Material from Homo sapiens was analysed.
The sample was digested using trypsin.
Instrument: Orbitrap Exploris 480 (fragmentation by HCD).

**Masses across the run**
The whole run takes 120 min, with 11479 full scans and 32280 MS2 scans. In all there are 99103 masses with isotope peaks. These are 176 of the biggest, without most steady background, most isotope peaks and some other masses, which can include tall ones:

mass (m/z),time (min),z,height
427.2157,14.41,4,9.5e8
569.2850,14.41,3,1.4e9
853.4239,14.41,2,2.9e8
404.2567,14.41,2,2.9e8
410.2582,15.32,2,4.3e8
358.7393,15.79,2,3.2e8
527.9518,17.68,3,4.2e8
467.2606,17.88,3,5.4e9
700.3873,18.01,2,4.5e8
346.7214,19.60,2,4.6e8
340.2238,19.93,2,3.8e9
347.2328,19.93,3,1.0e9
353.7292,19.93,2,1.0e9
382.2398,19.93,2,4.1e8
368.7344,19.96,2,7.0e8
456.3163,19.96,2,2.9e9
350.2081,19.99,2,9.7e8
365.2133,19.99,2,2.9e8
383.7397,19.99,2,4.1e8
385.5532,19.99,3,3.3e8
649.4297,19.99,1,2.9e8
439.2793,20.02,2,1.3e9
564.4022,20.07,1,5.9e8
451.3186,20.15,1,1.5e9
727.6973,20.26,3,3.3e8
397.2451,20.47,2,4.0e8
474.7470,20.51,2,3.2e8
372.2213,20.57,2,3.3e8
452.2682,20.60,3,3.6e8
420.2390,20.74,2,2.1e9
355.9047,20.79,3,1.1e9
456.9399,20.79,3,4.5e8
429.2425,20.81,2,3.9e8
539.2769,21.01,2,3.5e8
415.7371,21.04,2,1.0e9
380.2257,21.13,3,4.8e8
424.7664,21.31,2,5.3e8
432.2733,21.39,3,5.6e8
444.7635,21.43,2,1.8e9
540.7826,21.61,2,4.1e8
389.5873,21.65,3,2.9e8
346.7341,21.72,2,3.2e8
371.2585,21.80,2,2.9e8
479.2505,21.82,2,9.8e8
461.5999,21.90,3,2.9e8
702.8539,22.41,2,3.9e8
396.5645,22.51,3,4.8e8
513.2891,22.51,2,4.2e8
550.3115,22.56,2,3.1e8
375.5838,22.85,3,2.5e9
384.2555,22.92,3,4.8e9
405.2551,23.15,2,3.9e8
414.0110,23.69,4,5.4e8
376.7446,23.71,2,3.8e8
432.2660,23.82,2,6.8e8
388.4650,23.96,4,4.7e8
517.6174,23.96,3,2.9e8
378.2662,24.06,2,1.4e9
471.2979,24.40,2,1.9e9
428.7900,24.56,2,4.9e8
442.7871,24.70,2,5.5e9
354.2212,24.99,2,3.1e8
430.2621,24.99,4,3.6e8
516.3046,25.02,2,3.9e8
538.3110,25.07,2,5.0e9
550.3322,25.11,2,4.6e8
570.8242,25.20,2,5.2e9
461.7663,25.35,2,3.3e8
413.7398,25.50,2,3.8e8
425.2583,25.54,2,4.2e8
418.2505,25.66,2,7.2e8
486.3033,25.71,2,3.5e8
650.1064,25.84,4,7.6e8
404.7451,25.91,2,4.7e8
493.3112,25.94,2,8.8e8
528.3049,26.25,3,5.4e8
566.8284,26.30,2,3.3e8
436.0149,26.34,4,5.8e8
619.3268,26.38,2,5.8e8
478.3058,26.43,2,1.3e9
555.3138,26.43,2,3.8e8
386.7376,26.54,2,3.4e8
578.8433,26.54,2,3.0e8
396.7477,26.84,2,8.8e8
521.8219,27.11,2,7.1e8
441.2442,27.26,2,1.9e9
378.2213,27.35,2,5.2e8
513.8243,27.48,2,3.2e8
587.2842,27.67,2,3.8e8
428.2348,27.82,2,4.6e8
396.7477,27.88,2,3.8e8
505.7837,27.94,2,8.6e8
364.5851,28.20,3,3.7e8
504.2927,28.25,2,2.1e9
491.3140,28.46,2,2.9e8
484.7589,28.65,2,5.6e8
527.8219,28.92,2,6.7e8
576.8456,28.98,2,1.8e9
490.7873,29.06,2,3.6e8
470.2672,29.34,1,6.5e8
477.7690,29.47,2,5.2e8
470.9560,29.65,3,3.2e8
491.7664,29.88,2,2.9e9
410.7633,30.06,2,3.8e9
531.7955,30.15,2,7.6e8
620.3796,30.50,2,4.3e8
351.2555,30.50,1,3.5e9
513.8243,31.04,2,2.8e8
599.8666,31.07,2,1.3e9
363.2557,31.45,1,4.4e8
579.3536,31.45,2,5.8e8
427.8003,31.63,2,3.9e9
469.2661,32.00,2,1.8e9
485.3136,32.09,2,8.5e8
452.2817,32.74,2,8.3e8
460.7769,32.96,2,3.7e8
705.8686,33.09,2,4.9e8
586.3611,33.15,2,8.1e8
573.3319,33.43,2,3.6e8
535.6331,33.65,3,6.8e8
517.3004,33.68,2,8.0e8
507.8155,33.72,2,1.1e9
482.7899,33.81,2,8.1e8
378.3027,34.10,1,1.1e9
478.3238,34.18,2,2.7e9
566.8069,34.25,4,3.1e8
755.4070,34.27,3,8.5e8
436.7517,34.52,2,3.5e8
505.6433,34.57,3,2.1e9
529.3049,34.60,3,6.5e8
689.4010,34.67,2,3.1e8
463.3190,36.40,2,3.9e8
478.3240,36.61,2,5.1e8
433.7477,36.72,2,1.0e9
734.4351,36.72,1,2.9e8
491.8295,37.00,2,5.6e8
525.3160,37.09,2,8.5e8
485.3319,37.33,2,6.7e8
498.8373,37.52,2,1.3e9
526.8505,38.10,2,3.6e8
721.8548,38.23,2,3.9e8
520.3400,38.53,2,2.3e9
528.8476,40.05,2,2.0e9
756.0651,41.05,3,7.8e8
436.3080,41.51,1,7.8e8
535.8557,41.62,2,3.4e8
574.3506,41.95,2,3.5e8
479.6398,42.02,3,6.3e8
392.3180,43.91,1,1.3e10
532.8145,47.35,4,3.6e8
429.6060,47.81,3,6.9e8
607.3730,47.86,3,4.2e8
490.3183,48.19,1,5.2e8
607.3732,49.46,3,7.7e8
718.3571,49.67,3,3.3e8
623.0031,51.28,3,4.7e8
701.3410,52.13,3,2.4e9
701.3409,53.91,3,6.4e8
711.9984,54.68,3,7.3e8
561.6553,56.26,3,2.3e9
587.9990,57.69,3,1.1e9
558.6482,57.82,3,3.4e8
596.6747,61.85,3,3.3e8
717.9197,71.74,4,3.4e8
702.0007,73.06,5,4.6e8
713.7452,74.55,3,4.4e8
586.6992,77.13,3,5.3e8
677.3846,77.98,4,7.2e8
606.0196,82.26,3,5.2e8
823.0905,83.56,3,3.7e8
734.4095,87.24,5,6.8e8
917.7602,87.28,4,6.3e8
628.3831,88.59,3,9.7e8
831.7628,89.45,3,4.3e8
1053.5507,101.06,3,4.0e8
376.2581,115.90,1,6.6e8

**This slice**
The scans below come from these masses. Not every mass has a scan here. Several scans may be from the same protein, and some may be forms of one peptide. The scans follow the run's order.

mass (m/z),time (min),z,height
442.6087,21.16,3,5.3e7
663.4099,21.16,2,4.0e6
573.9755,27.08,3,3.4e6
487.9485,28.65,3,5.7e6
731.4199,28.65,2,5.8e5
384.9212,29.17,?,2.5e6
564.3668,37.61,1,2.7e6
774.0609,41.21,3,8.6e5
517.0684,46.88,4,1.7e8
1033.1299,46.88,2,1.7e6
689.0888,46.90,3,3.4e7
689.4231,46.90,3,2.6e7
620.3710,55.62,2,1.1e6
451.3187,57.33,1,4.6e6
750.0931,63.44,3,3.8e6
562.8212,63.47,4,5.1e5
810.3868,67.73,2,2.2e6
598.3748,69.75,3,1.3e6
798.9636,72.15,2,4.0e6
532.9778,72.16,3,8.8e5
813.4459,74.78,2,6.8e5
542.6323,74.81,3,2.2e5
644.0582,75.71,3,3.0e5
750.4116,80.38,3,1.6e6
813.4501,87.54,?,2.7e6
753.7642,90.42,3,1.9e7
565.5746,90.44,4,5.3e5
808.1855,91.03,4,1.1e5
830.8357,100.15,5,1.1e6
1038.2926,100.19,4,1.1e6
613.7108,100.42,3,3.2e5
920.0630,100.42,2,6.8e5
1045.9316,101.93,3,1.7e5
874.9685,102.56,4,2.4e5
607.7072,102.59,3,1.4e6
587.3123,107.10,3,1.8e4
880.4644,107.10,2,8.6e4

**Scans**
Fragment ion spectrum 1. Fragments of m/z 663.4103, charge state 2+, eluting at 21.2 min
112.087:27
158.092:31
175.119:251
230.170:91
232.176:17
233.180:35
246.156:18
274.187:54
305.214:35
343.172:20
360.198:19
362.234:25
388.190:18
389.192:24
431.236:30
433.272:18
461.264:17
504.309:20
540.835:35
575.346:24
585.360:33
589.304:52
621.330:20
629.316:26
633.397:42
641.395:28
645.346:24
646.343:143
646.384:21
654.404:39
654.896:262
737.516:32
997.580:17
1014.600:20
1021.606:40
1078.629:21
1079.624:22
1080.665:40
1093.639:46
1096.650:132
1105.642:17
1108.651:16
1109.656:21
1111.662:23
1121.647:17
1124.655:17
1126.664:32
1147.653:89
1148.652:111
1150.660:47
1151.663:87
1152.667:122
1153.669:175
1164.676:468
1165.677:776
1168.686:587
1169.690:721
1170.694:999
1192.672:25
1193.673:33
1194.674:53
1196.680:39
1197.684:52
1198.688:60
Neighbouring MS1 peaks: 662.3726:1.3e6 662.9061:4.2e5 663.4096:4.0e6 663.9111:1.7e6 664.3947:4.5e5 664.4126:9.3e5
Fragment ions:
mz,ion
175.119,y1 +R
246.156,y2 +A
360.198,y3 +N
431.236,y4 +A
589.304,y6 +GT
737.516,b1 +[TMTpro]-K[TMTpro]
1080.665,b5
540.835,b5^2+
158.092,y1-NH3
343.172,y3-NH3
654.404,precursor-H2O^2+
654.896,precursor-NH3^2+
112.087,imm(R-NH3)
305.214,whole tag
Ranking:
1. [TMTpro]-K[TMTpro]GTANAR 0.85
2. [TMTpro]-K[TMTpro]ASANAR 0.05
The fragments do not clearly separate these candidates.
From: Large ribosomal subunit protein eL19 (RPL19, P84098)

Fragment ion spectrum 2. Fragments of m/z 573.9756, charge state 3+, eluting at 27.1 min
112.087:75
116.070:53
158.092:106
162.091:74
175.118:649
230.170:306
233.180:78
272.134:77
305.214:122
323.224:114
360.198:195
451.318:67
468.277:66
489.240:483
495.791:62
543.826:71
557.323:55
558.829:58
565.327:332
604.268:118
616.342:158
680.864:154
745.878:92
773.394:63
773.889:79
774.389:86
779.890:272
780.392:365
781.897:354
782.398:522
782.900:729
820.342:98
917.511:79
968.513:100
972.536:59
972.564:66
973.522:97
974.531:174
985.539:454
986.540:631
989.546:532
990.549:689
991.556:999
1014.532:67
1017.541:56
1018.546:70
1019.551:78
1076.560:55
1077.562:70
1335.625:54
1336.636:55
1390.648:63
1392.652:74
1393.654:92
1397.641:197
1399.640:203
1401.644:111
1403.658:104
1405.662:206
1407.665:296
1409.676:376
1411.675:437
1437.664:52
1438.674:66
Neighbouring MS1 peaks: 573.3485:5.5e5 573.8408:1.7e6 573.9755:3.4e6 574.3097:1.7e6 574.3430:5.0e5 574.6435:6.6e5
Fragment ions:
mz,ion
175.118,y1 +R
360.198,y3 +AN
489.240,y4 +E
604.268,y5 +D
820.342,y7 +SE
468.277,b1 +[TMTpro]-Y
558.829,b4^2+ +K[TMTpro]SE
616.342,b5^2+ +D
680.864,b6^2+ +E
158.092,y1-NH3
272.134,y2-NH3
112.087,imm(R-NH3)
305.214,whole tag
Ranking:
1. [TMTpro]-YK[TMTpro]SEDEANR 0.99
From: Heat shock-related 70 kDa protein 2 (HSPA2, P54652)

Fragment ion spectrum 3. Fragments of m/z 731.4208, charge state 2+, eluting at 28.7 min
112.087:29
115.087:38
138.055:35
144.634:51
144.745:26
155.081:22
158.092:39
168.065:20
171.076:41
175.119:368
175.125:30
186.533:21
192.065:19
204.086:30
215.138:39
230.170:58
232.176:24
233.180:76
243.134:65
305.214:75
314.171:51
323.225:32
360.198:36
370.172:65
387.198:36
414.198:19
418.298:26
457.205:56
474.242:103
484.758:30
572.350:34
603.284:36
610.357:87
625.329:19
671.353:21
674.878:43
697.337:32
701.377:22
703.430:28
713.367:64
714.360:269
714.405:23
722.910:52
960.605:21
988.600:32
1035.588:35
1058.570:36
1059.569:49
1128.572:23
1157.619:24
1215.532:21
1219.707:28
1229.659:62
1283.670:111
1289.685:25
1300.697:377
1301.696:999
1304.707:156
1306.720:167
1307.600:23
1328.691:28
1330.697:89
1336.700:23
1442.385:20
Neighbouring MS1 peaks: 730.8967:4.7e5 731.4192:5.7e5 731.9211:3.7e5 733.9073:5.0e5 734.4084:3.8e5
Fragment ions:
mz,ion
175.119,y1 +R
360.198,y4 +GGA
474.242,y5 +N
603.284,y6 +E
1035.588,y7 +K[TMTpro]
1219.707,y9 +AL
610.357,y9^2+
674.878,y10^2+ +E
243.134,b2 +LE
314.171,b3 +A
988.600,b6 +LK[TMTpro]E
158.092,y1-NH3
215.138,a2
960.605,a6
722.910,precursor-NH3^2+
112.087,imm(R-NH3)
305.214,whole tag
Ranking:
1. LEALK[TMTpro]ENGGAR 0.99
From: Apolipoprotein A-I (APOA1, P02647)

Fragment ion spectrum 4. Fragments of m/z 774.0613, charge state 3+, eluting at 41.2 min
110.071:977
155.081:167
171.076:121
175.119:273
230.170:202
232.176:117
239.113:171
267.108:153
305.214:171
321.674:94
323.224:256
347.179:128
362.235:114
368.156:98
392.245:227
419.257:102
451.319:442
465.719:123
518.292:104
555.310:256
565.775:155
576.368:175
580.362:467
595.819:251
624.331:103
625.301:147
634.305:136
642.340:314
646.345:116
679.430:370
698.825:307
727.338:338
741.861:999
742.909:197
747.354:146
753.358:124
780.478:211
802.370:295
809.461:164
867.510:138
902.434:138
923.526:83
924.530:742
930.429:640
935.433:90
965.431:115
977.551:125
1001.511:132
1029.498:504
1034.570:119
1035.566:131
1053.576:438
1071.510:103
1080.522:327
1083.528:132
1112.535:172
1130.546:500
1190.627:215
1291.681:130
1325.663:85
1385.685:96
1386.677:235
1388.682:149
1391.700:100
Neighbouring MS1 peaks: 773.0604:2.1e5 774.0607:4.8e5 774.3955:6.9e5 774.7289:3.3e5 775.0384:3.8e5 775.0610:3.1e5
Fragment ions:
mz,ion
451.319,y1 +K[TMTpro]
580.362,y2 +E
679.430,y3 +V
780.478,y4 +T
867.510,y5 +S
924.530,y6 +G
1053.576,y7 +E
1190.627,y8 +H
595.819,y8^2+
1291.681,y9 +T
646.345,y9^2+
392.245,b1 +[TMTpro]-S
555.310,b2 +Y
642.340,b3 +S
802.370,b4 +C[Carbamidomethyl]
930.429,b5 +Q
1029.498,b6 +V
1130.546,b7 +T
634.305,b8^2+ +H
698.825,b9^2+ +E
727.338,b10^2+ +G
935.433,b14^2+
1035.566,y7-H2O
624.331,b3-H2O
1112.535,b7-H2O
625.301,b8-H2O^2+
902.434,a5
239.113,TH internal
267.108,HE internal
368.156,THE internal
110.071,imm(H)
305.214,whole tag
Ranking:
1. [TMTpro]-SYSC[Carbamidomethyl]QVTHEGSTVEK[TMTpro] 0.99
From: Immunoglobulin lambda-1 light chain (P0DOX8) (or a close relative)

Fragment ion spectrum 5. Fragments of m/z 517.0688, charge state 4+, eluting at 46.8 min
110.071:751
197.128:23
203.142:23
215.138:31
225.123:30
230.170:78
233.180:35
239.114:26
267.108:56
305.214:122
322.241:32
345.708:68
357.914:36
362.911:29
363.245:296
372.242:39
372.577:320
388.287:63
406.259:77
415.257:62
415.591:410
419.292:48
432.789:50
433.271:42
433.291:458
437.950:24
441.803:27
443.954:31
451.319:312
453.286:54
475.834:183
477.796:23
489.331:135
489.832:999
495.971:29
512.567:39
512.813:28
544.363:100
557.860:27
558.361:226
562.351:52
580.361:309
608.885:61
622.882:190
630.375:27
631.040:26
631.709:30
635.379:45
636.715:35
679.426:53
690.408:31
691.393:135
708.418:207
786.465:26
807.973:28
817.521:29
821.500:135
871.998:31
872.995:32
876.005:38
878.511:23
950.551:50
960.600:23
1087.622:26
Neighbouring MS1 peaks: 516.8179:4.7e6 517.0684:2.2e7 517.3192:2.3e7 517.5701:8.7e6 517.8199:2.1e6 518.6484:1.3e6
Fragment ions:
mz,ion
451.319,y1 +K[TMTpro]
580.361,y2 +E
708.418,y3 +Q
821.500,y4 +L
950.551,y5 +E
433.271,b1 +[TMTpro]-Q
433.291,b2^2+ +K[TMTpro]
489.832,b3^2+ +L
558.361,b4^2+ +H
372.577,b4^3+
622.882,b5^2+ +E
415.591,b5^3+
679.426,b6^2+ +L
453.286,b6^3+
495.971,b7^3+ +Q
807.973,b8^2+ +E
562.351,y2-H2O
690.408,y3-H2O
691.393,y3-NH3
345.708,y3-H2O^2+
512.567,precursor-H2O^4+
512.813,precursor-NH3^4+
239.114,HE-CO internal
267.108,HE internal
110.071,imm(H)
305.214,whole tag
Ranking:
1. [TMTpro]-QK[TMTpro]LHELQEK[TMTpro] 0.99
From: Apolipoprotein A-I (APOA1, P02647)

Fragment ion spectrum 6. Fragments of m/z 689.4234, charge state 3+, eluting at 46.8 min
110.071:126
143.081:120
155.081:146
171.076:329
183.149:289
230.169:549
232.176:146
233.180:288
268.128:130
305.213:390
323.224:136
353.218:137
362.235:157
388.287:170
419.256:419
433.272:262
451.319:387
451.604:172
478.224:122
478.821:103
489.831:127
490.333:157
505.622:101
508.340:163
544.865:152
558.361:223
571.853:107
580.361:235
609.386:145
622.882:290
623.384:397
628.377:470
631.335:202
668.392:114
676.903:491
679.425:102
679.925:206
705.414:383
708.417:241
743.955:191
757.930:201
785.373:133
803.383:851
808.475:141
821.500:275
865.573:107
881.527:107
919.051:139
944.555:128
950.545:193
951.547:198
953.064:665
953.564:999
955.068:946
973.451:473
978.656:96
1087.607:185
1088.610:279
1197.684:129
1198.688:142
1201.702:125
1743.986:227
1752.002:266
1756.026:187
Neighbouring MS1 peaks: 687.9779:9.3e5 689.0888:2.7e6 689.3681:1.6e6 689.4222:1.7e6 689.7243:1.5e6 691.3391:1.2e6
Fragment ions:
mz,ion
451.319,y1 +K[TMTpro]
580.361,y2 +E
708.417,y3 +Q
821.500,y4 +L
950.545,y5 +E
1087.607,y6 +H
433.272,b1 +[TMTpro]-Q
865.573,b2 +K[TMTpro]
978.656,b3 +L
489.831,b3^2+
558.361,b4^2+ +H
622.882,b5^2+ +E
679.425,b6^2+ +L
110.071,imm(H)
305.213,whole tag
490.333,b3^2+ isotope
623.384,b5^2+ isotope
679.925,b6^2+ isotope
951.547,y5 isotope
1088.610,y6 isotope
Ranking:
1. [TMTpro]-QK[TMTpro]LHELQEK[TMTpro] picked at isotope +1 0.99
From: Apolipoprotein A-I (APOA1, P02647)

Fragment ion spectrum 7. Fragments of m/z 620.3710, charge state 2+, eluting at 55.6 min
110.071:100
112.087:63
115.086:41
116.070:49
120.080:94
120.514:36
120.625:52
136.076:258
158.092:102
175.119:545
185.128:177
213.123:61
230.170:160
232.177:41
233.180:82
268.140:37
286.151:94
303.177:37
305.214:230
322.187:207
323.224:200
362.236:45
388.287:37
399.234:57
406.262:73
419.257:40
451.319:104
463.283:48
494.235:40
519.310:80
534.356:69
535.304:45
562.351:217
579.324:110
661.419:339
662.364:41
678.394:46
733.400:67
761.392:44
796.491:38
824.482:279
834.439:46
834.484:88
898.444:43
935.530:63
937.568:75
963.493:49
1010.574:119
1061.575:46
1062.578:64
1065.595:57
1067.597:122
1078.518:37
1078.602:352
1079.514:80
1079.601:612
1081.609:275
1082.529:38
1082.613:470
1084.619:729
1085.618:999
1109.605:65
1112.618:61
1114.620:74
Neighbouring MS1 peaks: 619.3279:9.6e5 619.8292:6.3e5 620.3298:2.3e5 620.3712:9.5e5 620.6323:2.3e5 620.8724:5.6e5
Fragment ions:
mz,ion
175.119,y1 +R
303.177,y2 +Q
579.324,y4 +YL
678.394,y5 +V
834.484,y7 +GV
406.262,b1 +[TMTpro]-T
463.283,b2 +G
562.351,b3 +V
661.419,b4 +V
824.482,b5 +Y
937.568,b6 +L
158.092,y1-NH3
286.151,y2-NH3
399.234,y3-NH3
534.356,a3
796.491,a5
112.087,imm(R-NH3)
136.076,imm(Y)
305.214,whole tag
Ranking:
1. [TMTpro]-TGVVYLQR 0.99
From: Fibulin-2 (FBLN2, P98095)

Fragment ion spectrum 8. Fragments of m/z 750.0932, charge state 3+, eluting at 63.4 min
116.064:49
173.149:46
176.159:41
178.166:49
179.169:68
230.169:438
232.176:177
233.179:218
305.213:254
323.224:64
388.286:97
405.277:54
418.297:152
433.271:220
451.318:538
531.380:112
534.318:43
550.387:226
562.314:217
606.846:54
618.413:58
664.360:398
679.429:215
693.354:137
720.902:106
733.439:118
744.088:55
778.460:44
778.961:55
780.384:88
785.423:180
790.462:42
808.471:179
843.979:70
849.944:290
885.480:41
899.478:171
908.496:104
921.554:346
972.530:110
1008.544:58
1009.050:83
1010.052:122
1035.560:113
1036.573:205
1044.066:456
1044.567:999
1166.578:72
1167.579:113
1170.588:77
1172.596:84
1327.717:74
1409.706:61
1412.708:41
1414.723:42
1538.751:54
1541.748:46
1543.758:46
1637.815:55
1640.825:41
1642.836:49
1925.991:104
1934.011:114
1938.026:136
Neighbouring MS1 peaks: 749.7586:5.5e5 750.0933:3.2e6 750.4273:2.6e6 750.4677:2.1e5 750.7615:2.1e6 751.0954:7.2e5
Fragment ions:
mz,ion
451.318,y1 +K[TMTpro]
550.387,y2 +V
679.429,y3 +E
808.471,y4 +E
921.554,y5 +L
1036.573,y6 +D
778.460,y8^2+ +SK[TMTpro]
843.979,y9^2+ +M
908.496,y10^2+ +E
433.271,b1 +[TMTpro]-Q
562.314,b2 +E
693.354,b3 +M
780.384,b4 +S
606.846,b5^2+ +K[TMTpro]
1327.717,b6 +D
664.360,b6^2+
720.902,b7^2+ +L
785.423,b8^2+ +E
849.944,b9^2+ +E
899.478,b10^2+ +V
790.462,y4-H2O
405.277,a1
534.318,a2
744.088,precursor-H2O^3+
305.213,whole tag
778.961,y8^2+ isotope
Ranking:
1. [TMTpro]-QEMSK[TMTpro]DLEEVK[TMTpro] 0.99
From: Apolipoprotein A-I (APOA1, P02647)

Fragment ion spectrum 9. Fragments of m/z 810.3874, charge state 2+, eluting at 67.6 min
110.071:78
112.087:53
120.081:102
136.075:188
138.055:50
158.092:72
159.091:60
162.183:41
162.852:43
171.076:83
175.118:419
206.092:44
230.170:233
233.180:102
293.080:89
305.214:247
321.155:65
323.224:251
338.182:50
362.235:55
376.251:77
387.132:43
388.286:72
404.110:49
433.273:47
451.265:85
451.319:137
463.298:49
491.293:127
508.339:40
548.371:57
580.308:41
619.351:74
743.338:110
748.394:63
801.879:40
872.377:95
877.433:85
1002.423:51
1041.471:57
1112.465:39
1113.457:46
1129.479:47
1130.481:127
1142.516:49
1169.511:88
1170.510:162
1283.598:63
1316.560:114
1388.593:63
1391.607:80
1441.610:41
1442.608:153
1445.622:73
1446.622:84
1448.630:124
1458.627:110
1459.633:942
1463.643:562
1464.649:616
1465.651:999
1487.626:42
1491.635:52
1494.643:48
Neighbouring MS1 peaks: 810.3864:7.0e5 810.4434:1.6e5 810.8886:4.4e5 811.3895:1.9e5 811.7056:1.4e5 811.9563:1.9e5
Fragment ions:
mz,ion
175.118,y1 +R
338.182,y2 +Y
451.265,y3 +L
580.308,y4 +E
743.338,y5 +M[Dioxidation]
872.377,y6 +E
1129.479,y8 +QE
491.293,b1 +[TMTpro]-W
619.351,b2 +Q
748.394,b3 +E
877.433,b4 +E
1169.511,b6 +M[Dioxidation]E
158.092,y1-NH3
321.155,y2-NH3
463.298,a1
801.879,precursor-NH3^2+
112.087,imm(R-NH3)
136.075,imm(Y)
159.091,imm(W)
305.214,whole tag
Ranking:
1. [TMTpro]-WQEEM[Dioxidation]ELYR 0.90
From: Apolipoprotein A-I (APOA1, P02647)

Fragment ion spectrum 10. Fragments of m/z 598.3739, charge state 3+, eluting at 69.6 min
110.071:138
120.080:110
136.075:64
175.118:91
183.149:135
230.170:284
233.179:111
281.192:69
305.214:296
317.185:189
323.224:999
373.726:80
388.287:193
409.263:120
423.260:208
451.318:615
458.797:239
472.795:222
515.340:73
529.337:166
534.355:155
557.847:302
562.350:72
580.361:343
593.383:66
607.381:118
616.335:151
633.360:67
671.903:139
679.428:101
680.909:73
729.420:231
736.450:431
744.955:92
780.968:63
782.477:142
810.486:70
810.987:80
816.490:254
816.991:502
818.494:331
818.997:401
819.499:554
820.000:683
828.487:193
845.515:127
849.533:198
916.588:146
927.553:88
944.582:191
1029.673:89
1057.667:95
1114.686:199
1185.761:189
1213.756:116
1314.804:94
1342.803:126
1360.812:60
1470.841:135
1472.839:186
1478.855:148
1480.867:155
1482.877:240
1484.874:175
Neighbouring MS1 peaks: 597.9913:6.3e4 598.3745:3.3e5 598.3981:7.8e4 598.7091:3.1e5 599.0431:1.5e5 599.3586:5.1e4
Fragment ions:
mz,ion
451.318,y1 +K[TMTpro]
580.361,y2 +E
679.428,y3 +V
736.450,y4 +G
849.533,y5 +L
633.360,b3 +[TMTpro]-GRD
317.185,b3^2+
373.726,b4^2+ +I
845.515,b5 +V
423.260,b5^2+
944.582,b6 +V
472.795,b6^2+
1057.667,b7 +L
529.337,b7^2+
1114.686,b8 +G
557.847,b8^2+
1213.756,b9 +V
607.381,b9^2+
1342.803,b10 +E
671.903,b10^2+
562.350,y2-H2O
616.335,b3-NH3
729.420,b4-NH3
828.487,b5-NH3
927.553,b6-NH3
916.588,a6
1029.673,a7
1185.761,a9
1314.804,a10
305.214,whole tag
Ranking:
1. [TMTpro]-GRDIVVLGVEK[TMTpro] 0.99
From: Proteasome subunit alpha type-7 (PSMA7, O14818)

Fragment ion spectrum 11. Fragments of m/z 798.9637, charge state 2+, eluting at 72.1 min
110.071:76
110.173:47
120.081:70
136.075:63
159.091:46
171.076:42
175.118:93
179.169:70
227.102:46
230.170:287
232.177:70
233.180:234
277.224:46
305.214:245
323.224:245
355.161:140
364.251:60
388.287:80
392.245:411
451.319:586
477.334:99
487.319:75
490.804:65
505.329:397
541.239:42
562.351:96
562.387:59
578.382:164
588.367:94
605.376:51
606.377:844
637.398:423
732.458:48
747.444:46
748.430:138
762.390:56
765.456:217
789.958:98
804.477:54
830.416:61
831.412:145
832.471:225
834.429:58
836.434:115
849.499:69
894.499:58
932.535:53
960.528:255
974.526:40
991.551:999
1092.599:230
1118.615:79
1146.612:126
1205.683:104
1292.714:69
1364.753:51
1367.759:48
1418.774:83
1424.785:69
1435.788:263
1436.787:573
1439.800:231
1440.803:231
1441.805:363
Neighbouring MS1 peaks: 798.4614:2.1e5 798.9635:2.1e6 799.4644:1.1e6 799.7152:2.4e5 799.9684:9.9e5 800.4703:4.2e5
Fragment ions:
mz,ion
451.319,y1 +K[TMTpro]
637.398,y2 +W
765.456,y3 +Q
894.499,y4 +E
991.551,y5 +P
1092.599,y6 +T
1205.683,y7 +L
392.245,b1 +[TMTpro]-S
505.329,b2 +L
606.377,b3 +T
832.471,b5 +PE
960.528,b6 +Q
1146.612,b7 +W
747.444,y3-H2O
748.430,y3-NH3
974.526,y5-NH3
487.319,b2-H2O
588.367,b3-H2O
364.251,a1
477.334,a2
578.382,a3
804.477,a5
932.535,a6
1118.615,a7
789.958,precursor-H2O^2+
227.102,PE internal
355.161,PEQ internal
541.239,PEQW internal
159.091,imm(W)
305.214,whole tag
Ranking:
1. [TMTpro]-SLTPEQWK[TMTpro] 0.99
From: Immunoglobulin lambda-1 light chain (P0DOX8) (or a close relative)

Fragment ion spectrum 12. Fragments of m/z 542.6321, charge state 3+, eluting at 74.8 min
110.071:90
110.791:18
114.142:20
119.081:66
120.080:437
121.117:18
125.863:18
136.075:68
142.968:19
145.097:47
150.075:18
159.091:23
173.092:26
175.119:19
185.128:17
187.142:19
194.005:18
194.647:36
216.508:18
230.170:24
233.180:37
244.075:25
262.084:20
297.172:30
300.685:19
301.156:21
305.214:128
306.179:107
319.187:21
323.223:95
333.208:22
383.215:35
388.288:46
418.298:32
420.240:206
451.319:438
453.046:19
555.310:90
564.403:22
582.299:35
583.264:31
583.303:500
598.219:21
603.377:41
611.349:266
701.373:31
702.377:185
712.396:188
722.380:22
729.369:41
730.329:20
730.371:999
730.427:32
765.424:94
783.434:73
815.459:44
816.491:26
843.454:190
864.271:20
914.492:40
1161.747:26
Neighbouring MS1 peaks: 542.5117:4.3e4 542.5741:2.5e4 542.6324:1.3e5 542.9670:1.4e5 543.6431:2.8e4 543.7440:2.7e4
Fragment ions:
mz,ion
451.319,y1 +K[TMTpro]
611.349,y2 +C[Carbamidomethyl]
306.179,y2^2+
712.396,y3 +T
783.434,y4 +A
420.240,b1 +[TMTpro]-D
583.303,b2 +Y
730.371,b3 +F
843.454,b4 +I
914.492,b5 +A
765.424,y4-H2O
383.215,y4-H2O^2+
555.310,a2
702.377,a3
815.459,a4
145.097,AT-CO internal
173.092,AT internal
185.128,IA internal
244.075,TC[Carbamidomethyl]-H2O internal
262.084,TC[Carbamidomethyl] internal
120.080,imm(F)
136.075,imm(Y)
305.214,whole tag
Ranking:
1. [TMTpro]-DYFIATC[Carbamidomethyl]K[TMTpro] 0.99
From: Complement C1r subcomponent (C1R, P00736)

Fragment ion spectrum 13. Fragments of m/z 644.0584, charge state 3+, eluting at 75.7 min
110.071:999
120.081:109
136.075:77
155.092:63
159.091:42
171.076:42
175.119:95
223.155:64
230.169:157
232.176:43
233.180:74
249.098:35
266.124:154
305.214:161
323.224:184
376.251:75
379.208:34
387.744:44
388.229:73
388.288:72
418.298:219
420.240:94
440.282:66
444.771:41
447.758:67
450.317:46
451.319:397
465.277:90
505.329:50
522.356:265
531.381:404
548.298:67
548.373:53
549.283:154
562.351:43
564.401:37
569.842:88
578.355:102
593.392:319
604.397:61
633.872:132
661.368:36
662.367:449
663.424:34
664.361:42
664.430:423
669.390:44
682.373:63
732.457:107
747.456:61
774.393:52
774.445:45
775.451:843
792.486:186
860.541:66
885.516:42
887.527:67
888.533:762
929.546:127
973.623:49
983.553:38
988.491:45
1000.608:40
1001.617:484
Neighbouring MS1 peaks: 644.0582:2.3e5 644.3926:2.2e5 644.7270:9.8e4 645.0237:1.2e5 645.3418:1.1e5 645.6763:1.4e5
Fragment ions:
mz,ion
451.319,y1 +K[TMTpro]
522.356,y2 +A
593.392,y3 +A
664.430,y4 +A
792.486,y5 +Q
929.546,y6 +H
465.277,y6^2+
578.355,y8^2+ +LL
420.240,b1 +[TMTpro]-D
549.283,b2 +E
662.367,b3 +I
775.451,b4 +L
888.533,b5 +L
1001.617,b6 +L
569.842,b7^2+ +H
633.872,b8^2+ +Q
669.390,b9^2+ +A
505.329,y2-NH3
747.456,y11-NH3^2+
860.541,a5
973.623,a6
266.124,HQ internal
379.208,LHQ internal
110.071,imm(H)
305.214,whole tag
Ranking:
1. [TMTpro]-DEILLLHQAAAK[TMTpro] 0.99
From: Sarcolemmal membrane-associated protein (SLMAP, Q14BN4)

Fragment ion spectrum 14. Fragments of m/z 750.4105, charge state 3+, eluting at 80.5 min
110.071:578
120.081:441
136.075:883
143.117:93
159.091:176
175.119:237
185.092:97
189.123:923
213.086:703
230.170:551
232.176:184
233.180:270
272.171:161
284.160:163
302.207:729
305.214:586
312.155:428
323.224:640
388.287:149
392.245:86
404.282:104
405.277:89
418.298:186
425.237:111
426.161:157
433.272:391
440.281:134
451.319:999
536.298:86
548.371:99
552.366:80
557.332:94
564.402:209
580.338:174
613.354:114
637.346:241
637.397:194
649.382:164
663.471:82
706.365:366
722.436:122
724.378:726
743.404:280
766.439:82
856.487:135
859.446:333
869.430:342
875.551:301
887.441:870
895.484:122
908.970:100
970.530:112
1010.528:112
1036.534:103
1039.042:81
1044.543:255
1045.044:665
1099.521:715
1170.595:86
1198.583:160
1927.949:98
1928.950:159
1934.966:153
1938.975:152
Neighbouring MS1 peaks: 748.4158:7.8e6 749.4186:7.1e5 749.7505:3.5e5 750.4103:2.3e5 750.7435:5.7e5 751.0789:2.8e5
Fragment ions:
mz,ion
451.319,y1 +K[TMTpro]
637.397,y2 +W
766.439,y3 +E
895.484,y4 +E
433.272,b1 +[TMTpro]-Q
580.338,b2 +F
743.404,b3 +Y
856.487,b4 +I
970.530,b5 +N
405.277,a1
120.081,imm(F)
136.075,imm(Y)
159.091,imm(W)
305.214,whole tag
Ranking:
1. [TMTpro]-QFYINVEREEWK[TMTpro] 0.99
From: Eukaryotic initiation factor 4A-I (EIF4A1, P60842) (or a close relative)

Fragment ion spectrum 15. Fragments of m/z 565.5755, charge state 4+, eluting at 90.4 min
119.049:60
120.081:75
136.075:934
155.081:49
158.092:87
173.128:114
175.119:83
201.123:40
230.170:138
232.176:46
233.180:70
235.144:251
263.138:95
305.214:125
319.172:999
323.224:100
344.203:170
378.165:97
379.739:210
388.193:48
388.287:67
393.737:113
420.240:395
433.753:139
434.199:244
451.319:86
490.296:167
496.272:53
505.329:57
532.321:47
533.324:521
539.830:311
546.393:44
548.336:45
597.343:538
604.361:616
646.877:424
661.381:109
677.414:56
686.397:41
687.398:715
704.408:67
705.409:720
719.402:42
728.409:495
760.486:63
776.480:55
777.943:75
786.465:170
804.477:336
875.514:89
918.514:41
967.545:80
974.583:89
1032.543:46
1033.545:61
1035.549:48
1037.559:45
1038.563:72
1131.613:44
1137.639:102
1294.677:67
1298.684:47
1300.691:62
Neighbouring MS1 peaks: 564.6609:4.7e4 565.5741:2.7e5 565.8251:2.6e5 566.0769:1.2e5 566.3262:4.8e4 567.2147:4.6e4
Fragment ions:
mz,ion
175.119,y1 +R
319.172,y3 +SG
434.199,y4 +D
433.753,y5^2+ +K[TMTpro]
490.296,y6^2+ +L
539.830,y7^2+ +V
597.343,y8^2+ +D
646.877,y9^2+ +V
728.409,y10^2+ +Y
777.943,y11^2+ +V
420.240,b1 +[TMTpro]-D
533.324,b2 +L
604.361,b3 +A
705.409,b4 +T
804.477,b5 +V
967.545,b6 +Y
158.092,y1-NH3
719.402,y10-H2O^2+
687.398,b4-H2O
786.465,b5-H2O
505.329,a2
677.414,a4
776.480,a5
173.128,TV-CO internal
201.123,TV internal
235.144,VY-CO internal
263.138,VY internal
378.165,YVD internal
546.393,LK[TMTpro] internal
548.336,K[TMTpro]D internal
760.486,DVLK[TMTpro] internal
136.075,imm(Y)
305.214,whole tag
Ranking:
1. [TMTpro]-DLATVYVDVLK[TMTpro]DSGR 0.99
From: Apolipoprotein A-I (APOA1, P02647)

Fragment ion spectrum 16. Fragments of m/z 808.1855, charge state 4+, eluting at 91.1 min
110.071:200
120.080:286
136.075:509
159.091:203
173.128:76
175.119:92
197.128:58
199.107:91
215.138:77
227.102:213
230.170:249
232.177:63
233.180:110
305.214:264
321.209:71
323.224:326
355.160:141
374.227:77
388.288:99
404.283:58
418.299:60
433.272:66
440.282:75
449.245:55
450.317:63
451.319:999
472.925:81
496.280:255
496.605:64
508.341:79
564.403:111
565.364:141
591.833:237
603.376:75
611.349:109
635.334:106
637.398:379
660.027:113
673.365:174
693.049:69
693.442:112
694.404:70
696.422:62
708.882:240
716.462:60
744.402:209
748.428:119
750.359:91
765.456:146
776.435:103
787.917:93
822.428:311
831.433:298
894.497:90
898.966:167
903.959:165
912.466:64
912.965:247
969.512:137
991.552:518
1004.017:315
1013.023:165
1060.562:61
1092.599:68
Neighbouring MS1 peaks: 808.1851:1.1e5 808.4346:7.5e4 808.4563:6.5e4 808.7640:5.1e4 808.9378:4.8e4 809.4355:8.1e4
Relative to scan 11, this peptide measures about 1632.80 Da heavier. Shared peaks include scan 11's y1, y2, y3, y4, y5 and y6.
Fragment ions:
mz,ion
451.319,y1 +K[TMTpro]
637.398,y2 +W
765.456,y3 +Q
894.497,y4 +E
991.552,y5 +P
496.280,y5^2+
1092.599,y6 +T
433.272,b1 +[TMTpro]-Q
635.334,b3 +SN[Deamidated]
750.359,b4 +N[Deamidated]
591.833,b5^2+ +K[TMTpro]
673.365,b6^2+ +Y
708.882,b7^2+ +A
744.402,b8^2+ +A
787.917,b9^2+ +S
831.433,b10^2+ +S
912.965,b11^2+ +Y
969.512,b12^2+ +L
1013.023,b13^2+ +S
748.428,y3-NH3
694.404,y9-H2O^2+
898.966,y13-NH3^2+
822.428,b10-H2O^2+
903.959,b11-H2O^2+
1004.017,b13-H2O^2+
1060.562,b14-H2O^2+
197.128,LT-H2O internal
199.107,TP internal
215.138,LT internal
227.102,PE internal
355.160,PEQ internal
136.075,imm(Y)
159.091,imm(W)
305.214,whole tag
Ranking:
1. [TMTpro]-QSN[Deamidated]N[Deamidated]K[TMTpro]YAASSYLSLTPEQWK[TMTpro] 0.90
2. [TMTpro]-Q[Deamidated]SNN[Deamidated]K[TMTpro]YAASSYLSLTPEQWK[TMTpro] 0.05
The fragments leave the site open.
From: Immunoglobulin lambda-1 light chain (P0DOX8) (or a close relative)

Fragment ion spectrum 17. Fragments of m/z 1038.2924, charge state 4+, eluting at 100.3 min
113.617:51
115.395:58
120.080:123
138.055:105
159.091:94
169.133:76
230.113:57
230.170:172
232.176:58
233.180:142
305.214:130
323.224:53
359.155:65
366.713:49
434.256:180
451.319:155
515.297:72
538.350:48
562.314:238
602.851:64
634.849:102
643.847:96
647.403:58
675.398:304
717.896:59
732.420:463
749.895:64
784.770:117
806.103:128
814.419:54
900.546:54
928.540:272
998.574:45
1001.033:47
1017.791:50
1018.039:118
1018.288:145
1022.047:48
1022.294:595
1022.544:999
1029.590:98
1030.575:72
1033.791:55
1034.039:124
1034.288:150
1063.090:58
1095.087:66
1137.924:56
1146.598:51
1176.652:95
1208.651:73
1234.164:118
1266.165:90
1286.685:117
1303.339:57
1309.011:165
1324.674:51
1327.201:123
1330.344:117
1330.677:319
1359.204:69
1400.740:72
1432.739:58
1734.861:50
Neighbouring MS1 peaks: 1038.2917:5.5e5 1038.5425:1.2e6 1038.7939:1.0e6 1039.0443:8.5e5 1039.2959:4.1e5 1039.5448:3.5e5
Fragment ions:
mz,ion
451.319,y1 +K[TMTpro]
538.350,y2 +S
634.849,y8^2+
749.895,y10^2+ +TE
1030.575,y12^2+ +K[TMTpro]E
1095.087,y13^2+ +E
1208.651,y15^2+ +NL
806.103,y15^3+
1266.165,y16^2+ +D
1359.204,y17^2+ +W
1432.739,y18^2+ +F
434.256,b1 +[TMTpro]-E
562.314,b2 +Q
675.398,b3 +L
732.420,b4 +G
928.540,b6 +PV
1029.590,b7 +T
1286.685,b9 +QE
1734.861,b12 +FWD
602.851,y8-CH4SO^2+
717.896,y10-CH4SO^2+
998.574,y12-CH4SO^2+
1022.047,y12-NH3^2+
1063.090,y13-CH4SO^2+
1176.652,y15-CH4SO^2+
1234.164,y16-CH4SO^2+
1327.201,y17-CH4SO^2+
1400.740,y18-CH4SO^2+
647.403,a3
900.546,a6
1022.294,precursor-CH4SO^4+
1033.791,precursor-H2O^4+
1034.039,precursor-NH3^4+
359.155,TQE internal
120.080,imm(F)
159.091,imm(W)
305.214,whole tag
1022.544,precursor-CH4SO^4+ isotope
1034.288,precursor-NH3^4+ isotope
Ranking:
1. [TMTpro]-EQLGPVTQEFWDNLEK[TMTpro]ETEGLRQEM[Oxidation]SK[TMTpro] 0.99
From: Apolipoprotein A-I (APOA1, P02647)

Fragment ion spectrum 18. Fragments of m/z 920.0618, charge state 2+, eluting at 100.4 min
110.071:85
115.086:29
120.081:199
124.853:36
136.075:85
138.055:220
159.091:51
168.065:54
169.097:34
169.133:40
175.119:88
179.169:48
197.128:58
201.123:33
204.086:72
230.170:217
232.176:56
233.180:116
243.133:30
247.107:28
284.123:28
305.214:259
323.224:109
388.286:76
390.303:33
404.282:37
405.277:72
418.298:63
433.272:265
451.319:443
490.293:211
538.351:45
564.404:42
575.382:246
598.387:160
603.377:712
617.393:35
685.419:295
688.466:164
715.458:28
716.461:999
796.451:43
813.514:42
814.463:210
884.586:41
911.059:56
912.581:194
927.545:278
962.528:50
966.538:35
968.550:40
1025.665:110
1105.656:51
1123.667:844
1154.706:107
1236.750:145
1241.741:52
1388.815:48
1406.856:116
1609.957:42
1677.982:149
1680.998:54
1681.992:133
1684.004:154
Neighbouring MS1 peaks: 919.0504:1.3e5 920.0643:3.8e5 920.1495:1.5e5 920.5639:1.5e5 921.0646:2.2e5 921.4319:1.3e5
Fragment ions:
mz,ion
451.319,y1 +K[TMTpro]
598.387,y2 +F
685.419,y3 +S
814.463,y4 +E
927.545,y5 +L
1123.667,y7 +PV
1236.750,y8 +L
1406.856,y10 +GL
433.272,b1 +[TMTpro]-Q
490.293,b2 +G
603.377,b3 +L
716.461,b4 +L
813.514,b5 +P
912.581,b6 +V
1025.665,b7 +L
1154.706,b8 +E
1241.741,b9 +S
1388.815,b10 +F
796.451,y4-H2O
1105.656,y7-H2O
405.277,a1
575.382,a3
688.466,a4
884.586,a6
911.059,precursor-H2O^2+
169.133,PV-CO internal
197.128,PV internal
243.133,LE internal
120.081,imm(F)
305.214,whole tag
Ranking:
1. [TMTpro]-QGLLPVLESFK[TMTpro] 0.99
From: Apolipoprotein A-I (APOA1, P02647)

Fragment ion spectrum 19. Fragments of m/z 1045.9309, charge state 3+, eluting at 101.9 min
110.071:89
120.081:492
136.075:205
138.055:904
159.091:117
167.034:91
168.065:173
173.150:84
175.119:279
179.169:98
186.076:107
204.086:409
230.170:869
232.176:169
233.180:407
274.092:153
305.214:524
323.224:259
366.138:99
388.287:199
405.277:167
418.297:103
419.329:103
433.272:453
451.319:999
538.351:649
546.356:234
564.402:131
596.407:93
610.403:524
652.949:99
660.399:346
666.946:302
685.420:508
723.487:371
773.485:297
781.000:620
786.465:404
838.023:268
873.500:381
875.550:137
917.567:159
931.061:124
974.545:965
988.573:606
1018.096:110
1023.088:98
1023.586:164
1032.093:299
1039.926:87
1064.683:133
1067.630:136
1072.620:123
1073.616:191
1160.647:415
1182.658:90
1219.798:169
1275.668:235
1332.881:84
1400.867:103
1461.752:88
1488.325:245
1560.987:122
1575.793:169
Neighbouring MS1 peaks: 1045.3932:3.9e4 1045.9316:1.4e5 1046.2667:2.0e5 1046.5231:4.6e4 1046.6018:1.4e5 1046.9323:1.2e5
Fragment ions: -
Ranking: unassigned

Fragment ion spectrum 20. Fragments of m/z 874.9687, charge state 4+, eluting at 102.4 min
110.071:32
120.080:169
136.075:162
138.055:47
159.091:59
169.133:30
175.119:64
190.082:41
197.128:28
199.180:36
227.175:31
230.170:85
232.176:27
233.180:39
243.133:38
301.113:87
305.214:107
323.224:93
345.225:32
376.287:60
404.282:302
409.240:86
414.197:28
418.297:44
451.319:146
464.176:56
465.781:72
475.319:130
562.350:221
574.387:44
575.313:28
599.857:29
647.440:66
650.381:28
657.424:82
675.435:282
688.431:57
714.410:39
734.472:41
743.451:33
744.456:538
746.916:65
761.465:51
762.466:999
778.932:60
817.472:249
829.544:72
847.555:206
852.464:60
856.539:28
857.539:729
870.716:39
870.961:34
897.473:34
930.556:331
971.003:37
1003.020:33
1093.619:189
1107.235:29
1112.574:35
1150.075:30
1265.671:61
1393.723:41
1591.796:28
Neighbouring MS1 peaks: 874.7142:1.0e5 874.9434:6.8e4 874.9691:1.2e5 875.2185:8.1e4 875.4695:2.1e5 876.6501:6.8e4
Fragment ions:
mz,ion
175.119,y1 +R
345.225,y3 +GL
575.313,y5 +TE
746.916,y10^2+
897.473,y12^2+ +WD
971.003,y13^2+ +F
1150.075,y16^2+ +TQE
418.297,b1 +[TMTpro]-L
599.857,b8^2+
650.381,b9^2+ +T
714.410,b10^2+ +Q
778.932,b11^2+ +E
852.464,b12^2+ +F
1003.020,b14^2+ +WD
870.716,precursor-NH3^4+
120.080,imm(F)
159.091,imm(W)
305.214,whole tag
870.961,precursor-NH3^4+ isotope
Ranking:
1. [TMTpro]-LREQ[Deamidated]LGPVTQEFWDNLEK[TMTpro]ETEGLR 0.80
From: Apolipoprotein A-I (APOA1, P02647), if the peptide is right

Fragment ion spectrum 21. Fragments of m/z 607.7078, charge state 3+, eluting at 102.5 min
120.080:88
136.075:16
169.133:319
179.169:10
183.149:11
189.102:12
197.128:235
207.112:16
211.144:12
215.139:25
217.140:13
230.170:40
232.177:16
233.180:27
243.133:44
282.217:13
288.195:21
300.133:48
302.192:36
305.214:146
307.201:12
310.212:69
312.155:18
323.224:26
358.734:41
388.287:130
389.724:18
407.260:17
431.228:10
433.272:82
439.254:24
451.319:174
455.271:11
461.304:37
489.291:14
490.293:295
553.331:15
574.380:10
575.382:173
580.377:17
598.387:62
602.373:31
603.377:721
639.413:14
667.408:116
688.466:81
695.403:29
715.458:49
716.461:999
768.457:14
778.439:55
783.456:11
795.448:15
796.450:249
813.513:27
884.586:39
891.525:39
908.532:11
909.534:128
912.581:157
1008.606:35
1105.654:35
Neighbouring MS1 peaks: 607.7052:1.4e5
Against scan 18, the neutral mass is about 18.01 Da lighter. The peaks in common include that scan's b1, b2, b3, b4, b5, b6, y1 and y2. Moved by the same mass: that scan's y3 to 667.408, y4 to 796.450, y5 to 909.534, y7 to 1105.654.
Fragment ions:
mz,ion
451.319,y1 +K[TMTpro]
598.387,y2 +F
667.408,y3 +S[Dehydrated]
796.450,y4 +E
909.534,y5 +L
455.271,y5^2+
1008.606,y6 +V
1105.654,y7 +P
553.331,y7^2+
433.272,b1 +[TMTpro]-Q
490.293,b2 +G
603.377,b3 +L
716.461,b4 +L
813.513,b5 +P
912.581,b6 +V
580.377,y2-H2O
778.439,y4-H2O
389.724,y4-H2O^2+
891.525,y5-H2O
575.382,a3
688.466,a4
884.586,a6
169.133,PV-CO internal
183.149,LP-CO internal
197.128,PV internal
211.144,LP internal
215.139,LE-CO internal
243.133,LE internal
310.212,LPV internal
312.155,LES[Dehydrated] internal
439.254,PVLE internal
120.080,imm(F)
305.214,whole tag
Ranking:
1. [TMTpro]-QGLLPVLES[Dehydrated]FK[TMTpro] 0.90
From: Apolipoprotein A-I (APOA1, P02647)

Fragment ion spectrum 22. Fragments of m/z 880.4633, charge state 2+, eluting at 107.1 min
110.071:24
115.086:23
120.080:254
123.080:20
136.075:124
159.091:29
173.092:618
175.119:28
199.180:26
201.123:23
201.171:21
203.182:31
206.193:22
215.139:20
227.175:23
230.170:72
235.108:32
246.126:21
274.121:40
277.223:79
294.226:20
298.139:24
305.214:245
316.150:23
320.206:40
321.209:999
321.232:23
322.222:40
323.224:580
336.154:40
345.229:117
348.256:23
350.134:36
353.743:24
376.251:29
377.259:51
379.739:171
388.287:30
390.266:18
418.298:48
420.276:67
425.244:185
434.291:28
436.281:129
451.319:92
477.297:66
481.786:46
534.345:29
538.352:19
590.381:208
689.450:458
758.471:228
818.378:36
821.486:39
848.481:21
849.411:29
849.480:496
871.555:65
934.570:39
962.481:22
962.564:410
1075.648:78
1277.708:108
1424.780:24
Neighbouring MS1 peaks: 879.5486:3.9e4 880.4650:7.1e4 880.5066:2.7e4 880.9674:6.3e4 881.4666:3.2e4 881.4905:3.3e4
Fragment ions:
mz,ion
173.092,y2 +PG
336.154,y3 +Y
376.251,b1 +[TMTpro]-A
477.297,b2 +T
590.381,b3 +L
689.450,b4 +V
849.480,b5 +C[Carbamidomethyl]
962.564,b6 +L
1075.648,b7 +I
1277.708,b9 +SD
1424.780,b10 +F
348.256,a1
821.486,a5
934.570,a6
199.180,LI-CO internal
201.123,IS internal
215.139,TL internal
227.175,LI internal
246.126,C[Carbamidomethyl]L-CO internal
274.121,C[Carbamidomethyl]L internal
298.139,ISD-H2O internal
316.150,ISD internal
350.134,SDF internal
120.080,imm(F)
136.075,imm(Y)
305.214,whole tag
Ranking:
1. [TMTpro]-ATLVC[Carbamidomethyl]LISDFYPG 0.99
From: Immunoglobulin lambda-1 light chain (P0DOX8) (or a close relative)

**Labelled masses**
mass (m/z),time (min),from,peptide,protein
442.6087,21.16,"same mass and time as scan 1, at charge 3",[TMTpro]-K[TMTpro]GTANAR,RPL19
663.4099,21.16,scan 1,[TMTpro]-K[TMTpro]GTANAR,RPL19
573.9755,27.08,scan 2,[TMTpro]-YK[TMTpro]SEDEANR,HSPA2
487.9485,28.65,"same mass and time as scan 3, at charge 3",LEALK[TMTpro]ENGGAR,APOA1
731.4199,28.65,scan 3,LEALK[TMTpro]ENGGAR,APOA1
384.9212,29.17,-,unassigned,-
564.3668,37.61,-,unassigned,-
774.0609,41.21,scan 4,[TMTpro]-SYSC[Carbamidomethyl]QVTHEGSTVEK[TMTpro],Immunoglobulin lambda-1 light chain (P0DOX8) (or a close relative)
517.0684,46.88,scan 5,[TMTpro]-QK[TMTpro]LHELQEK[TMTpro],APOA1
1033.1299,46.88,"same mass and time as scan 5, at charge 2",[TMTpro]-QK[TMTpro]LHELQEK[TMTpro],APOA1
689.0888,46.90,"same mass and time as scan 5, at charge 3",[TMTpro]-QK[TMTpro]LHELQEK[TMTpro],APOA1
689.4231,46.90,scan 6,[TMTpro]-QK[TMTpro]LHELQEK[TMTpro] picked at isotope +1,APOA1
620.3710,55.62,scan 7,[TMTpro]-TGVVYLQR,FBLN2
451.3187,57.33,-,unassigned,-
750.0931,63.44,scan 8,[TMTpro]-QEMSK[TMTpro]DLEEVK[TMTpro],APOA1
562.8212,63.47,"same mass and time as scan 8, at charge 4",[TMTpro]-QEMSK[TMTpro]DLEEVK[TMTpro],APOA1
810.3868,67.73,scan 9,[TMTpro]-WQEEM[Dioxidation]ELYR,APOA1
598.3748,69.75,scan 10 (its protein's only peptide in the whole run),[TMTpro]-GRDIVVLGVEK[TMTpro],PSMA7 (rests on one peptide)
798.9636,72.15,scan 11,[TMTpro]-SLTPEQWK[TMTpro],Immunoglobulin lambda-1 light chain (P0DOX8) (or a close relative)
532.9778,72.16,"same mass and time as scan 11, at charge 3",[TMTpro]-SLTPEQWK[TMTpro],Immunoglobulin lambda-1 light chain (P0DOX8) (or a close relative)
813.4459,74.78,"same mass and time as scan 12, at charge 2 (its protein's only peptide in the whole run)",[TMTpro]-DYFIATC[Carbamidomethyl]K[TMTpro],C1R (rests on one peptide)
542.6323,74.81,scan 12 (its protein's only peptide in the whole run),[TMTpro]-DYFIATC[Carbamidomethyl]K[TMTpro],C1R (rests on one peptide)
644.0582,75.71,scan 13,[TMTpro]-DEILLLHQAAAK[TMTpro],SLMAP
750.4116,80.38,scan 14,[TMTpro]-QFYINVEREEWK[TMTpro],EIF4A1 (or a close relative)
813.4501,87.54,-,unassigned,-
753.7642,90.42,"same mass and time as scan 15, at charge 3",[TMTpro]-DLATVYVDVLK[TMTpro]DSGR,APOA1
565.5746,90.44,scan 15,[TMTpro]-DLATVYVDVLK[TMTpro]DSGR,APOA1
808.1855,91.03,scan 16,[TMTpro]-QSN[Deamidated]N[Deamidated]K[TMTpro]YAASSYLSLTPEQWK[TMTpro] (site uncertain),Immunoglobulin lambda-1 light chain (P0DOX8) (or a close relative)
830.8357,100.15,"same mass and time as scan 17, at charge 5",[TMTpro]-EQLGPVTQEFWDNLEK[TMTpro]ETEGLRQEM[Oxidation]SK[TMTpro],APOA1
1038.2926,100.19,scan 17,[TMTpro]-EQLGPVTQEFWDNLEK[TMTpro]ETEGLRQEM[Oxidation]SK[TMTpro],APOA1
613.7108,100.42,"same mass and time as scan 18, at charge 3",[TMTpro]-QGLLPVLESFK[TMTpro],APOA1
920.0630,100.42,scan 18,[TMTpro]-QGLLPVLESFK[TMTpro],APOA1
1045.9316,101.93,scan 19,unassigned,-
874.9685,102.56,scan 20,[TMTpro]-LREQ[Deamidated]LGPVTQEFWDNLEK[TMTpro]ETEGLR (uncertain),"APOA1, if the peptide is right"
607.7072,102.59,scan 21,[TMTpro]-QGLLPVLES[Dehydrated]FK[TMTpro],APOA1
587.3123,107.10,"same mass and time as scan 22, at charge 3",[TMTpro]-ATLVC[Carbamidomethyl]LISDFYPG,Immunoglobulin lambda-1 light chain (P0DOX8) (or a close relative)
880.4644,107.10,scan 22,[TMTpro]-ATLVC[Carbamidomethyl]LISDFYPG,Immunoglobulin lambda-1 light chain (P0DOX8) (or a close relative)

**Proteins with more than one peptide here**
- Scans 3, 5, 6, 8, 9, 15, 17, 18 and 21: 7 peptides of Apolipoprotein A-I (APOA1, P02647). These scans cover residues 37-51, 86-118, 132-140, 156-164, 202-212 and 240-250 of its 267 residues. Scan 20 may belong here too.
- Scans 4, 11, 16 and 22: 4 peptides of Immunoglobulin lambda-1 light chain (P0DOX8). These scans cover residues 134-146, 171-190 and 194-208 of its 216 residues. Each could also come from a close relative.